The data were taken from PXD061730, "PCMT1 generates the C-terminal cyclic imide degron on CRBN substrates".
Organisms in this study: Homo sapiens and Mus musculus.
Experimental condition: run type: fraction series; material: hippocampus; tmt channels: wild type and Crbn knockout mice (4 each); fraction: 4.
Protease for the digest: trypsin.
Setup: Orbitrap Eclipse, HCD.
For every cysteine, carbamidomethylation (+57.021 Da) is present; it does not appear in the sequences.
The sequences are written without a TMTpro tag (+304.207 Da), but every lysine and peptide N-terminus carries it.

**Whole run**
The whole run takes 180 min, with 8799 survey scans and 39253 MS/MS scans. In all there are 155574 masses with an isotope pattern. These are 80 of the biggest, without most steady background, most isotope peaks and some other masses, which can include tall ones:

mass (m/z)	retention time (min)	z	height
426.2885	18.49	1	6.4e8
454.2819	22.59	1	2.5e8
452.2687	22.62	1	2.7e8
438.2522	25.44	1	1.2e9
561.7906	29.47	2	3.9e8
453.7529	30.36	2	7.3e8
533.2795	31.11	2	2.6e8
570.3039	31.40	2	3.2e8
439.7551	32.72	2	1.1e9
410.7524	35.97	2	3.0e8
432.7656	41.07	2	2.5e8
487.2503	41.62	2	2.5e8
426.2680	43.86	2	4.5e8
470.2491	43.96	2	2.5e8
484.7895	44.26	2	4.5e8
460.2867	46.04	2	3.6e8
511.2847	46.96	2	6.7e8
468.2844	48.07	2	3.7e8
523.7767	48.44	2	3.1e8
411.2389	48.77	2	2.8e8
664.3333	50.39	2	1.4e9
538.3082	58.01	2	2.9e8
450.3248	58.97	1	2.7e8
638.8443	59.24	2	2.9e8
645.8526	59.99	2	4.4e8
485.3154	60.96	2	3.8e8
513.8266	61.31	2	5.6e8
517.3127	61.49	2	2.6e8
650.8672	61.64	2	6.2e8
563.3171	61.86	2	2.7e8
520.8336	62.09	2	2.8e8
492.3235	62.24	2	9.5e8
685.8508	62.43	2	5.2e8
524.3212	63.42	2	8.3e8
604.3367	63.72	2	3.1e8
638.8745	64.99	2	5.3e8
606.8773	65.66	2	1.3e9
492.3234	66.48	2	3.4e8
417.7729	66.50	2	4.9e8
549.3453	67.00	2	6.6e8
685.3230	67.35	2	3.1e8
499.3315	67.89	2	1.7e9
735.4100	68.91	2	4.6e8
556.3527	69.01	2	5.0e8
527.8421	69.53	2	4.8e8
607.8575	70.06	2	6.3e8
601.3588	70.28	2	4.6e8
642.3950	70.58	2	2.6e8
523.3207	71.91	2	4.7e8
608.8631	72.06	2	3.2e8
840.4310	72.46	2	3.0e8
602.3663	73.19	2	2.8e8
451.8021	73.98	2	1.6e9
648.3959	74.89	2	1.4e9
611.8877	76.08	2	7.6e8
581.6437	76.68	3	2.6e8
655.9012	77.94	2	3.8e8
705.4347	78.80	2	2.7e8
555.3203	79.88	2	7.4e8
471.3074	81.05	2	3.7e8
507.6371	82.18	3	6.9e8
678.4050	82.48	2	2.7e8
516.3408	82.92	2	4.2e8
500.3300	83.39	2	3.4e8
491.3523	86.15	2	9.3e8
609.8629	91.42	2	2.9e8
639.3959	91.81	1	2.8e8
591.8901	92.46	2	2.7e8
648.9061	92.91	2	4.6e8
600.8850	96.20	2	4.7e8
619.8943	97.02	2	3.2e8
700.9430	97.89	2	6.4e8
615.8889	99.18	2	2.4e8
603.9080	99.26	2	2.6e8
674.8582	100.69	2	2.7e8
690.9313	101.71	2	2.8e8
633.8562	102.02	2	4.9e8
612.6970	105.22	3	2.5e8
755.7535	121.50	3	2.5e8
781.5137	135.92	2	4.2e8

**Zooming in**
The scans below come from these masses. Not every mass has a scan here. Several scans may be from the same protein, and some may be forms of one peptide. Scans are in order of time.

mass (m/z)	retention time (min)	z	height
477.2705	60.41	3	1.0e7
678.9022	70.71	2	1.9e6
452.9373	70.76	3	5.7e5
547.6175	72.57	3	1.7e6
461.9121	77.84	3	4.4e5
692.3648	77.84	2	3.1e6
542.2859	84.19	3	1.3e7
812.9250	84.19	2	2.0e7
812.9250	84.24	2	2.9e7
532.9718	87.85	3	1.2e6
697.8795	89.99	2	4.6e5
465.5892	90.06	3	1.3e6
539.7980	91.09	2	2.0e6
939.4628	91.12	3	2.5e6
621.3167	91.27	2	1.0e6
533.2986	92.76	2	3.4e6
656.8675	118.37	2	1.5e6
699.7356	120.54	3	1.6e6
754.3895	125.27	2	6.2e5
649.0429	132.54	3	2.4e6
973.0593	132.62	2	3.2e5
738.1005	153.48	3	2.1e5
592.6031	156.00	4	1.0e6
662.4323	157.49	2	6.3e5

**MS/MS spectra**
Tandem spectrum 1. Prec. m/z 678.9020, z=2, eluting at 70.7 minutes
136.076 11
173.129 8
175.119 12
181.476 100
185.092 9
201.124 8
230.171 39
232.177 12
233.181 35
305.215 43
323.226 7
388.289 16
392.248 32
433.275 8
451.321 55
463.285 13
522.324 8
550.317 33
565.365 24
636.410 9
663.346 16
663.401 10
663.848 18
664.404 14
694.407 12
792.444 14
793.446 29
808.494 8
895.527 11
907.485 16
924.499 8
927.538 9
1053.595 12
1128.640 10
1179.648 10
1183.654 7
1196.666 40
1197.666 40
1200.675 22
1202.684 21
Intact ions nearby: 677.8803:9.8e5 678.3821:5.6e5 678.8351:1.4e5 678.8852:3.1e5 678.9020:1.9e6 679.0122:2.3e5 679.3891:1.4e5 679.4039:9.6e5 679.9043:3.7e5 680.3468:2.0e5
Putative peptide: SASLENK (confidence 98%)
Source protein: Tight junction protein 1 (Tjp1, P39447)
Fragment matches: whole tag at 305.22 | b(1) at 392.25 | y(1) at 451.32 | b(2) at 463.29 | a(3) at 522.32 | b(3) at 550.32 | y(2) at 565.37 | b(4) at 663.40 | y(3) at 694.41 | b(5) at 792.44

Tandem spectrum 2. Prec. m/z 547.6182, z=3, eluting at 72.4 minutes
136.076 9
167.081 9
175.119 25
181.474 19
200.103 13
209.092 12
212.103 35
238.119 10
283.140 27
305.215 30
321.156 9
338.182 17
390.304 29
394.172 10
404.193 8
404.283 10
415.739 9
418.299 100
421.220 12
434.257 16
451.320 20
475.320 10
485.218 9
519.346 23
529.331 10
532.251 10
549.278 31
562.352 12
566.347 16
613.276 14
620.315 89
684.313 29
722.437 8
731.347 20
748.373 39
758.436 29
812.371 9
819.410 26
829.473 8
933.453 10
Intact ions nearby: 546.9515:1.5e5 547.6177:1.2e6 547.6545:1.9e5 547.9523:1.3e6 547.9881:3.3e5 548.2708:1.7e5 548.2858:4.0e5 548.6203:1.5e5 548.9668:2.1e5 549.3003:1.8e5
Putative peptide: LEPNAQAQM[+15.9949]YR (confidence 99%)
Source protein: AP-2 complex subunit alpha-1 (Ap2a1, P17426)
Fragment matches: immonium Y at 136.08 | y(1) at 175.12 | internal-PNA at 283.14 | whole tag at 305.22 | y(2)-NH3 at 321.16 | y(2) at 338.18 | a(1) at 390.30 | b(1) at 418.30 | y(3)-CH4SO at 421.22 | y(3) at 485.22 | a(2) at 519.35 | b(2)-H2O at 529.33 | y(4)-CH4SO at 549.28 | y(4) at 613.28 | y(5)-CH4SO at 620.32 | y(5) at 684.31 | y(6)-CH4SO at 748.37 | b(4) at 758.44 | y(6) at 812.37 | y(7)-CH4SO at 819.41 | b(5) at 829.47 | y(8)-CH4SO at 933.45

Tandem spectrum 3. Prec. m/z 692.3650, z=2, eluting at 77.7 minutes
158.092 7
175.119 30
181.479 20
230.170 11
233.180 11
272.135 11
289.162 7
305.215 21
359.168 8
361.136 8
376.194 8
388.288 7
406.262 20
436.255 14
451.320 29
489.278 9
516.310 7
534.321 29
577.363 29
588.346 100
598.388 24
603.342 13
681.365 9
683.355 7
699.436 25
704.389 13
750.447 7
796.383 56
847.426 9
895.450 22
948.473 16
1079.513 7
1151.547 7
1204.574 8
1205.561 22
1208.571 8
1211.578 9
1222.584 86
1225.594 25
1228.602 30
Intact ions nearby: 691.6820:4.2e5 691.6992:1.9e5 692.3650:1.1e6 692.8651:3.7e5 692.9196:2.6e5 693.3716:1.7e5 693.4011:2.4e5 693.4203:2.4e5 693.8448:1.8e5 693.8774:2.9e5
Putative peptide: MTSGDVLSNR (confidence 99%)
Source protein: Golgi-resident adenosine 3',5'-bisphosphate 3'-phosphatase (Bpnt2, Q80V26)
Fragment matches: y(1)-NH3 at 158.09 | y(1) at 175.12 | y(2)-NH3 at 272.14 | y(2) at 289.16 | whole tag at 305.22 | y(3)-NH3 at 359.17 | internal-TSGD at 361.14 | y(3) at 376.19 | b(1) at 436.26 | y(4) at 489.28 | y(5) at 588.35 | parent-H2O++ at 683.36 | b(5) at 796.38 | y(8) at 847.43 | b(6) at 895.45 | y(9) at 948.47

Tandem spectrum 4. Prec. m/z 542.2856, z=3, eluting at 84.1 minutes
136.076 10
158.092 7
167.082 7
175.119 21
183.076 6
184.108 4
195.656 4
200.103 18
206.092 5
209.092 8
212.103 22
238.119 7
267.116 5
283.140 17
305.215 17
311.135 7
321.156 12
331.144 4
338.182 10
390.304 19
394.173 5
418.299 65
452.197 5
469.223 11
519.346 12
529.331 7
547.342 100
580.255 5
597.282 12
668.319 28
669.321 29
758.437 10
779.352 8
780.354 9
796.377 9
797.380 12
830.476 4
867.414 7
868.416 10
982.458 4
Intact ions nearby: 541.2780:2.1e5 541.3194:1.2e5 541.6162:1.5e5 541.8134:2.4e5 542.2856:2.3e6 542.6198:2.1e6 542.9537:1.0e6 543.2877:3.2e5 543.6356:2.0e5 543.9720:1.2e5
Against scan 2, this peptide measures about 16.00 Da lighter. Recurring here: that scan's b(1), b(4), y(1) and y(2). Shifted by that mass: scan 2's y(3) to 469.22, y(4) to 597.28, y(5) to 668.32, y(6) to 796.38.
Putative peptide: LEPNAQAQMYR (confidence 99%)
Source protein: AP-2 complex subunit alpha-1 (Ap2a1, P17426)
Fragment matches: immonium Y at 136.08 | y(1)-NH3 at 158.09 | y(1) at 175.12 | internal-PN-CO at 184.11 | internal-AQ at 200.10 | internal-PN at 212.10 | internal-PNA at 283.14 | whole tag at 305.22 | y(2)-NH3 at 321.16 | internal-AQM at 331.14 | y(2) at 338.18 | a(1) at 390.30 | b(1) at 418.30 | y(3)-NH3 at 452.20 | y(3) at 469.22 | a(2) at 519.35 | b(2)-H2O at 529.33 | b(2) at 547.34 | y(4)-NH3 at 580.26 | y(4) at 597.28 | y(5) at 668.32 | b(4) at 758.44 | y(6)-NH3 at 779.35 | y(6) at 796.38 | y(7) at 867.41

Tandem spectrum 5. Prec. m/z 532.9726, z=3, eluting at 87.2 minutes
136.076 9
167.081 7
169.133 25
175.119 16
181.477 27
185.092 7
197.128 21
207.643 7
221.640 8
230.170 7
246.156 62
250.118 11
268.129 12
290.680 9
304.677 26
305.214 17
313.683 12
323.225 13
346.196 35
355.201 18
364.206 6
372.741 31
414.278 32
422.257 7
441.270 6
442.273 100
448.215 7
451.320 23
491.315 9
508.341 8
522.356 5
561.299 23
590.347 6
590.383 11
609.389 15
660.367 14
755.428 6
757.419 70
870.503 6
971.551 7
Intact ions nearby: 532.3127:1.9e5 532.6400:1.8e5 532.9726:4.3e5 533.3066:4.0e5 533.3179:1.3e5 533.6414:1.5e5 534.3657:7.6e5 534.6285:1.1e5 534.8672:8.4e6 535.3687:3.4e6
Putative peptide: HPSTLPVISDAR (confidence 99%)
Source protein: Actin-binding protein WASF1 (Wasf1, Q8R5H6)
Fragment matches: internal-PS-H2O at 167.08 | internal-PV-CO at 169.13 | y(1) at 175.12 | internal-PS at 185.09 | internal-PV at 197.13 | b(1)++ at 221.64 | y(2) at 246.16 | b(3)-H2O++ at 304.68 | whole tag at 305.21 | b(3)++ at 313.68 | b(4)-H2O++ at 355.20 | b(4)++ at 364.21 | a(1) at 414.28 | b(1) at 442.27 | y(4) at 448.22 | y(5) at 561.30 | y(6) at 660.37 | y(7) at 757.42 | y(8) at 870.50 | y(9) at 971.55

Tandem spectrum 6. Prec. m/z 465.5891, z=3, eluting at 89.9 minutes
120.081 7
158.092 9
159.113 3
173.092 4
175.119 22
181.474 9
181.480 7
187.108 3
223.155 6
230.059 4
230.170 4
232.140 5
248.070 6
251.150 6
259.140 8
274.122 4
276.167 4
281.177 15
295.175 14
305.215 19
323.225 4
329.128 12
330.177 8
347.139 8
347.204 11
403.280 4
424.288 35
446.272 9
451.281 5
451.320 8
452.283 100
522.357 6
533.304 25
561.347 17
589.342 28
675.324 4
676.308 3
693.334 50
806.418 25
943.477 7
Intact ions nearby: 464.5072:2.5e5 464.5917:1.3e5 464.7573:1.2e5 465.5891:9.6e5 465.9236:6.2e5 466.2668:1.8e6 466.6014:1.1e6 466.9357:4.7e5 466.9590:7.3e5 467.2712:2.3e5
Putative peptide: FHLCSVATR (confidence 99%)
Source protein: AP-2 complex subunit alpha-1 (Ap2a1, P17426)
Fragment matches: immonium F at 120.08 | y(1)-NH3 at 158.09 | internal-SV-CO at 159.11 | internal-AT at 173.09 | y(1) at 175.12 | internal-SV at 187.11 | internal-HL-CO at 223.16 | internal-CS-H2O at 230.06 | internal-CS at 248.07 | internal-HL at 251.15 | y(2)-NH3 at 259.14 | internal-LC at 274.12 | y(2) at 276.17 | b(2)++ at 295.18 | whole tag at 305.22 | internal-CSV-H2O at 329.13 | y(3)-NH3 at 330.18 | internal-CSV at 347.14 | y(3) at 347.20 | a(1) at 424.29 | y(4) at 446.27 | b(1) at 452.28 | y(5) at 533.30 | a(2) at 561.35 | b(2) at 589.34 | y(6)-H2O at 675.32 | y(6)-NH3 at 676.31 | y(6) at 693.33 | y(7) at 806.42 | y(8) at 943.48

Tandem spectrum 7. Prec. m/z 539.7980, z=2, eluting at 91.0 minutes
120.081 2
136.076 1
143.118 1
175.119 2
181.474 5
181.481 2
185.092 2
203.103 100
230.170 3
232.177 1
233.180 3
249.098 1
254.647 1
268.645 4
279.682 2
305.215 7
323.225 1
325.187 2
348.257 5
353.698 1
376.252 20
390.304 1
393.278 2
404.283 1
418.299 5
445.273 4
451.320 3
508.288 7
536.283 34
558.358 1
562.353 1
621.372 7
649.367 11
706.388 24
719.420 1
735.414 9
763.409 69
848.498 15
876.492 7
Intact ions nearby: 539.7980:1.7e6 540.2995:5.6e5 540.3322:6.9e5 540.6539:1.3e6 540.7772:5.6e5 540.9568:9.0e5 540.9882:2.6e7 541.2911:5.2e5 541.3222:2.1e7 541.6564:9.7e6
Putative peptide: ACLGGLPS (confidence 99%)
Source protein: Cathepsin F (Ctsf, Q9R013)
Fragment matches: y(2)-H2O at 185.09 | y(2) at 203.10 | whole tag at 305.22 | internal-GGLP at 325.19 | a(1) at 348.26 | b(1) at 376.25 | a(2) at 508.29 | b(2) at 536.28 | a(3) at 621.37 | b(3) at 649.37 | b(4) at 706.39 | a(5) at 735.41 | b(5) at 763.41 | a(6) at 848.50 | b(6) at 876.49

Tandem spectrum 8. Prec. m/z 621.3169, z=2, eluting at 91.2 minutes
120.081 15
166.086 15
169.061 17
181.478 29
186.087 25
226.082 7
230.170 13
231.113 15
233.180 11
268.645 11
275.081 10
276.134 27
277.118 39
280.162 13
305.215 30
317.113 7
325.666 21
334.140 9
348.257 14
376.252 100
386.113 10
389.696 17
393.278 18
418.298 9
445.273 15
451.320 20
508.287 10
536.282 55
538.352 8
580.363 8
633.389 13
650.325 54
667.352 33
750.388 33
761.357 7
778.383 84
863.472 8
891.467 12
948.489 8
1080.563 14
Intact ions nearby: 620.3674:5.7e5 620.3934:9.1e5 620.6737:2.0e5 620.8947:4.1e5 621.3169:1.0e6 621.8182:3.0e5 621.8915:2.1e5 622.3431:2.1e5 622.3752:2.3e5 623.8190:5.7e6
Putative peptide: ACNQLGQF (confidence 99%)
Source protein: AP-2 complex subunit alpha-1 (Ap2a1, P17426) (or a close relative)
Fragment matches: immonium F at 120.08 | y(1) at 166.09 | internal-GQ at 186.09 | internal-CN at 275.08 | y(2)-H2O at 276.13 | y(2)-NH3 at 277.12 | whole tag at 305.22 | y(3)-NH3 at 334.14 | a(1) at 348.26 | b(1) at 376.25 | a(2) at 508.29 | b(2) at 536.28 | b(3) at 650.33 | a(4) at 750.39 | b(4)-NH3 at 761.36 | b(4) at 778.38 | a(5) at 863.47 | b(5) at 891.47 | b(6) at 948.49

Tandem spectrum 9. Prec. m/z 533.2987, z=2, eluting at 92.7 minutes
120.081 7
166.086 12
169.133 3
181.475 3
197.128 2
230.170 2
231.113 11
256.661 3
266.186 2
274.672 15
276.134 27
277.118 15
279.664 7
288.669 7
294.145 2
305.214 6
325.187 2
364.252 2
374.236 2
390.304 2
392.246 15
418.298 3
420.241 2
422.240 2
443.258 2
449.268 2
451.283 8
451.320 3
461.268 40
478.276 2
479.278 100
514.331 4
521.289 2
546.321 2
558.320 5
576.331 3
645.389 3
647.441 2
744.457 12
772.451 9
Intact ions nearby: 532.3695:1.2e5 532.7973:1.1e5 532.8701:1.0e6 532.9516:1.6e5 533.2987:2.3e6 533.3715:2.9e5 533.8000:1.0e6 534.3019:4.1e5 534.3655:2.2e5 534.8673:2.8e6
Putative peptide: SSPPVQF (confidence 98%)
Source protein: AP-2 complex subunit alpha-1 (Ap2a1, P17426)
Fragment matches: immonium F at 120.08 | y(1) at 166.09 | internal-PV-CO at 169.13 | internal-PV at 197.13 | y(2)-H2O at 276.13 | y(2)-NH3 at 277.12 | y(2) at 294.15 | whole tag at 305.21 | internal-PVQ at 325.19 | a(1) at 364.25 | b(1) at 392.25 | internal-PPVQ at 422.24 | a(2) at 451.28 | b(2)-H2O at 461.27 | b(2) at 479.28 | b(3)-H2O at 558.32 | b(3) at 576.33 | a(5) at 744.46 | b(5) at 772.45

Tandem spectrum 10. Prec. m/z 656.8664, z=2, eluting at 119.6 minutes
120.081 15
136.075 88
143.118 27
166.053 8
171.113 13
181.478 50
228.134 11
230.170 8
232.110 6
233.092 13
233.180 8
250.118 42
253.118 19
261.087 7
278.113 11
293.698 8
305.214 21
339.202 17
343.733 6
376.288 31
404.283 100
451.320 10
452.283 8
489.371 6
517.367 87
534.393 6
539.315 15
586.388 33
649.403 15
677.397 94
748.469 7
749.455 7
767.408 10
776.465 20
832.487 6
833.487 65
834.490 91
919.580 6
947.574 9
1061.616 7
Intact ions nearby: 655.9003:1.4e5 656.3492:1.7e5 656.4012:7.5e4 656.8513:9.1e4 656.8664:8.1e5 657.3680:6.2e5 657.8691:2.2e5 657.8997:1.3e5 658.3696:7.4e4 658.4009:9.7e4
Putative peptide: VICVGLNYA (confidence 99%)
Source protein: Oxaloacetate tautomerase Fahd2a, mitochondrial (Fahd2a, Q3TC72)
Fragment matches: immonium Y at 136.08 | internal-GL-CO at 143.12 | internal-GL at 171.11 | internal-LN at 228.13 | internal-NY-CO at 250.12 | y(2) at 253.12 | internal-NY at 278.11 | whole tag at 305.21 | a(1) at 376.29 | b(1) at 404.28 | a(2) at 489.37 | b(2) at 517.37 | a(3) at 649.40 | b(3) at 677.40 | a(4) at 748.47 | b(4) at 776.47 | b(5) at 833.49

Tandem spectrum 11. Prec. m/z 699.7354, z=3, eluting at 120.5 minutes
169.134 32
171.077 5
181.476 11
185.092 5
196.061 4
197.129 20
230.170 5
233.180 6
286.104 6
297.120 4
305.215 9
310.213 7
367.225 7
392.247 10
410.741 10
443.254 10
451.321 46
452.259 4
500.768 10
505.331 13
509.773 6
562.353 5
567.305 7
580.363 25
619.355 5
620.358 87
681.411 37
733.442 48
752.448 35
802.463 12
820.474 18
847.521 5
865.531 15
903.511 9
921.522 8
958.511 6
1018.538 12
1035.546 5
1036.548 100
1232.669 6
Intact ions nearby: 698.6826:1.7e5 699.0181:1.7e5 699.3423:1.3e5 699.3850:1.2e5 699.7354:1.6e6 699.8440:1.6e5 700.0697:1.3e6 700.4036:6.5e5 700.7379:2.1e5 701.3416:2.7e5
Putative peptide: SLDLSTDPVLATEK (confidence 99%)
Source protein: Angiotensinogen (Agt, P11859)
Fragment matches: internal-PV-CO at 169.13 | internal-PV at 197.13 | whole tag at 305.22 | internal-PVL at 310.21 | b(1) at 392.25 | y(1) at 451.32 | b(2) at 505.33 | y(2)-H2O at 562.35 | y(2) at 580.36 | b(3) at 620.36 | y(3) at 681.41 | b(4) at 733.44 | y(4) at 752.45 | b(5)-H2O at 802.46 | b(5) at 820.47 | y(5)-H2O at 847.52 | y(5) at 865.53 | b(6)-H2O at 903.51 | b(6) at 921.52 | b(7)-H2O at 1018.54 | b(7) at 1036.55 | b(9) at 1232.67

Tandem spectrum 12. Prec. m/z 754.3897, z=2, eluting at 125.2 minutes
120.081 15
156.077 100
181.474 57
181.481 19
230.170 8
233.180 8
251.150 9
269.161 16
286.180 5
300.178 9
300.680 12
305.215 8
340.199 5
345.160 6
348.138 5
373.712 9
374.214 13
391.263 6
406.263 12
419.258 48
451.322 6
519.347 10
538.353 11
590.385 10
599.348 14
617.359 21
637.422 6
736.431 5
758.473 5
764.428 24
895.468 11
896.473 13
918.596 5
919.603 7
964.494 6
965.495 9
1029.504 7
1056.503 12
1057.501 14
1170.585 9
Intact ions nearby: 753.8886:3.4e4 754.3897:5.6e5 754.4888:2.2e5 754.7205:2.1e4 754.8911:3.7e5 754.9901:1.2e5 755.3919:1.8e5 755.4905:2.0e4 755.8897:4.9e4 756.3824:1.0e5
Putative peptide: NPTFMCLALH (confidence 99%)
Source protein: AP-2 complex subunit alpha-1 (Ap2a1, P17426)
Fragment matches: immonium F at 120.08 | y(1) at 156.08 | y(2)-H2O at 251.15 | y(2) at 269.16 | whole tag at 305.22 | y(3) at 340.20 | internal-CLA at 345.16 | a(1) at 391.26 | b(1) at 419.26 | b(3)-H2O at 599.35 | b(3) at 617.36 | a(4) at 736.43 | b(4) at 764.43 | b(5) at 895.47 | b(5) isotope at 896.47

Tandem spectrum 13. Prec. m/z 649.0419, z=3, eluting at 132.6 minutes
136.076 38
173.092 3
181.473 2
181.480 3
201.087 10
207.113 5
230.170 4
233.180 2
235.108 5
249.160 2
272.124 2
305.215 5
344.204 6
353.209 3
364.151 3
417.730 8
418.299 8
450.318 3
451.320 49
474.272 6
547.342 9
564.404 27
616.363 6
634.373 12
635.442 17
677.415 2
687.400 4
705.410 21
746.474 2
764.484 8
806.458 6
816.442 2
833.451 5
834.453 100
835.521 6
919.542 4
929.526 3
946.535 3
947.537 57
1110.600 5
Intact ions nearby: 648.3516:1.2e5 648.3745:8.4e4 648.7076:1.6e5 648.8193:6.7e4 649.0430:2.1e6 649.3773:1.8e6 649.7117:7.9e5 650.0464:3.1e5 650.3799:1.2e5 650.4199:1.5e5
Putative peptide: LESAELYAEAIK (confidence 99%)
Source protein: Large ribosomal subunit protein mL40 (Mrpl40, Q9Z2Q5)
Fragment matches: immonium Y at 136.08 | internal-AE-CO at 173.09 | internal-AE at 201.09 | internal-YA-CO at 207.11 | internal-YA at 235.11 | internal-AEA at 272.12 | whole tag at 305.22 | internal-YAE at 364.15 | b(1) at 418.30 | y(1) at 451.32 | b(2) at 547.34 | y(2) at 564.40 | b(3)-H2O at 616.36 | b(3) at 634.37 | y(3) at 635.44 | a(4) at 677.42 | b(4)-H2O at 687.40 | b(4) at 705.41 | y(4)-H2O at 746.47 | y(4) at 764.48 | a(5) at 806.46 | b(5)-H2O at 816.44 | b(5) at 834.45 | y(5) at 835.52 | a(6) at 919.54 | b(6)-H2O at 929.53 | b(6) at 947.54 | b(7) at 1110.60

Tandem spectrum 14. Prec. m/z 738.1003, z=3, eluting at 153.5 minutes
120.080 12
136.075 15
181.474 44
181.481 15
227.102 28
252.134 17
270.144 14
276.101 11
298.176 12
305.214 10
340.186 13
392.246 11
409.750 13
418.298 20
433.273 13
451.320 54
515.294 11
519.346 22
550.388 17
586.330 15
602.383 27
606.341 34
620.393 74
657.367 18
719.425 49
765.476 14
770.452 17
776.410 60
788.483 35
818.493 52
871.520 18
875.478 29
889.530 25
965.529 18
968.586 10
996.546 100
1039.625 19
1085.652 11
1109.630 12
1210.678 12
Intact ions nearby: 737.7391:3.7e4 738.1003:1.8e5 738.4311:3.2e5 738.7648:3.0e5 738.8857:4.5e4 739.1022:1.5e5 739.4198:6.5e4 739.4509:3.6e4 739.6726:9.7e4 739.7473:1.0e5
Putative peptide: LTTPATLTLPEIAAS[-18.0106]GLTR (confidence 45%) / LTTPATLTLPEIAASGLT[-18.0106]R (confidence 40%)
Source protein: Protein rogdi homolog (Rogdi, Q3TDK6)
Fragment matches for the first candidate: internal-PE at 227.10 | internal-TPA-H2O at 252.13 | internal-TPA at 270.14 | whole tag at 305.21 | internal-LPE at 340.19 | b(1) at 418.30 | y(5) at 515.29 | b(2) at 519.35 | y(6) at 586.33 | b(3)-H2O at 602.38 | b(3) at 620.39 | y(7) at 657.37 | y(8) at 770.45 | b(5) at 788.48 | b(6)-H2O at 871.52 | b(6) at 889.53 | y(10) at 996.55 | b(8)-H2O at 1085.65 | y(11) at 1109.63 | y(12) at 1210.68

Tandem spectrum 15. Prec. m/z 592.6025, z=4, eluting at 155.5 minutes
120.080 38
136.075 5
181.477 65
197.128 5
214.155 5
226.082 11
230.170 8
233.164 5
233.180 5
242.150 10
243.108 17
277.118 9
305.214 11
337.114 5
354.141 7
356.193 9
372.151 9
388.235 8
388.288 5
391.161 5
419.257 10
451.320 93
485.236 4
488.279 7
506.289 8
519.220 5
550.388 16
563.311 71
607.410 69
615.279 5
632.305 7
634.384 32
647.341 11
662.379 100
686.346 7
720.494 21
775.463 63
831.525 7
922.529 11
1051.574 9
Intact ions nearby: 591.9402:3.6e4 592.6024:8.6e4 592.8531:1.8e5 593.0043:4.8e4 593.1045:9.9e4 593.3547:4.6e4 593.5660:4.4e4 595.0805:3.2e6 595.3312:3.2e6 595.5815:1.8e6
Putative peptide: NSGVLFENQLLQIGVK (confidence 99%)
Source protein: AP-2 complex subunit alpha-1 (Ap2a1, P17426)
Fragment matches: immonium F at 120.08 | internal-QL-CO at 214.16 | internal-QL at 242.15 | internal-NQ at 243.11 | internal-FE at 277.12 | whole tag at 305.21 | internal-ENQ-H2O at 354.14 | internal-NQL at 356.19 | internal-ENQ at 372.15 | internal-FEN at 391.16 | b(1) at 419.26 | y(1) at 451.32 | internal-ENQL at 485.24 | b(2)-H2O at 488.28 | b(2) at 506.29 | internal-FENQ at 519.22 | y(2) at 550.39 | b(3) at 563.31 | y(3) at 607.41 | a(4) at 634.38 | b(4) at 662.38 | y(4) at 720.49 | b(5) at 775.46 | y(5)-NH3 at 831.53 | b(6) at 922.53 | b(7) at 1051.57

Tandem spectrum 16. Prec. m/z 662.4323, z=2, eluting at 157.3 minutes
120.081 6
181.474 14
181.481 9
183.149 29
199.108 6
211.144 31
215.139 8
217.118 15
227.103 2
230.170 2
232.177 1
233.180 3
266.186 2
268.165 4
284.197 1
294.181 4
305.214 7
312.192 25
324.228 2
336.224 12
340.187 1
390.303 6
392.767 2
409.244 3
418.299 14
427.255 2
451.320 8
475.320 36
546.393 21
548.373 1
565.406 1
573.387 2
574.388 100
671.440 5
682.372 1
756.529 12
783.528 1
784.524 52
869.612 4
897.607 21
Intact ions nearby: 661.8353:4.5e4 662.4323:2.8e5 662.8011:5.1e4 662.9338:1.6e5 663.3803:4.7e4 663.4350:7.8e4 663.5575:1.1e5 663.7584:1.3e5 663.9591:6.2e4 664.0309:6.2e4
Putative peptide: LGVPLLPLTP (confidence 99%)
Source protein: Malonate--CoA ligase ACSF3, mitochondrial (Acsf3, Q3URE1)
Fragment matches: internal-PL-CO at 183.15 | y(2)-H2O at 199.11 | internal-PL at 211.14 | internal-LT at 215.14 | y(2) at 217.12 | whole tag at 305.21 | y(3)-H2O at 312.19 | internal-PLL at 324.23 | a(1) at 390.30 | y(4)-H2O at 409.24 | b(1) at 418.30 | y(4) at 427.26 | b(2) at 475.32 | a(3) at 546.39 | b(3) at 574.39 | b(4) at 671.44 | a(5) at 756.53 | b(5) at 784.52 | a(6) at 869.61 | b(6) at 897.61

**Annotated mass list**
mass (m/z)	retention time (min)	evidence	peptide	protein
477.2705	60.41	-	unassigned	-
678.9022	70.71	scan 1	SASLENK	Tjp1
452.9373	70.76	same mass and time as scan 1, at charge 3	SASLENK	Tjp1
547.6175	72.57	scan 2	LEPNAQAQM[+15.9949]YR	Ap2a1
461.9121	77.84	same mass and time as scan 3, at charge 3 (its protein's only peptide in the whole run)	MTSGDVLSNR	Bpnt2 (rests on one peptide)
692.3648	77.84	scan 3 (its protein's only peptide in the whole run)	MTSGDVLSNR	Bpnt2 (rests on one peptide)
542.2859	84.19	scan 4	LEPNAQAQMYR	Ap2a1
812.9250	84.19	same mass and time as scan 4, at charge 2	LEPNAQAQMYR	Ap2a1
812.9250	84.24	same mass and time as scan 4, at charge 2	LEPNAQAQMYR	Ap2a1
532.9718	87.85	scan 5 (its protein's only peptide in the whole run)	HPSTLPVISDAR	Wasf1 (rests on one peptide)
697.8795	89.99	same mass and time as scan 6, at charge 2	FHLCSVATR	Ap2a1
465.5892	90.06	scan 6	FHLCSVATR	Ap2a1
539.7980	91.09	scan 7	ACLGGLPS	Ctsf
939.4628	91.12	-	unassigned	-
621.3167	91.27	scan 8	ACNQLGQF	Ap2a1 (or a close relative)
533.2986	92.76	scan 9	SSPPVQF	Ap2a1
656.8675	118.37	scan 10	VICVGLNYA	Fahd2a
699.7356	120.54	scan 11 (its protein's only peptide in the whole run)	SLDLSTDPVLATEK	Agt (rests on one peptide)
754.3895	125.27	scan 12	NPTFMCLALH	Ap2a1
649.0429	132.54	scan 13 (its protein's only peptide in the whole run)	LESAELYAEAIK	Mrpl40 (rests on one peptide)
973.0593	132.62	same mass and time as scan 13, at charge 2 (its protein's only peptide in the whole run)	LESAELYAEAIK	Mrpl40 (rests on one peptide)
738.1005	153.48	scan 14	LTTPATLTLPEIAAS[-18.0106]GLTR (site uncertain)	Rogdi
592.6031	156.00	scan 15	NSGVLFENQLLQIGVK	Ap2a1
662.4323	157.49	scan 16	LGVPLLPLTP	Acsf3

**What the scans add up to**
- Scans 2, 4, 6, 8, 9, 12 and 15: 6 peptides of AP-2 complex subunit alpha-1 (Ap2a1, P17426). These scans cover residues 124-133, 330-337, 517-523, 530-538, 751-766 and 945-955 of its 977 residues. 1 of the peptides could also come from a close relative.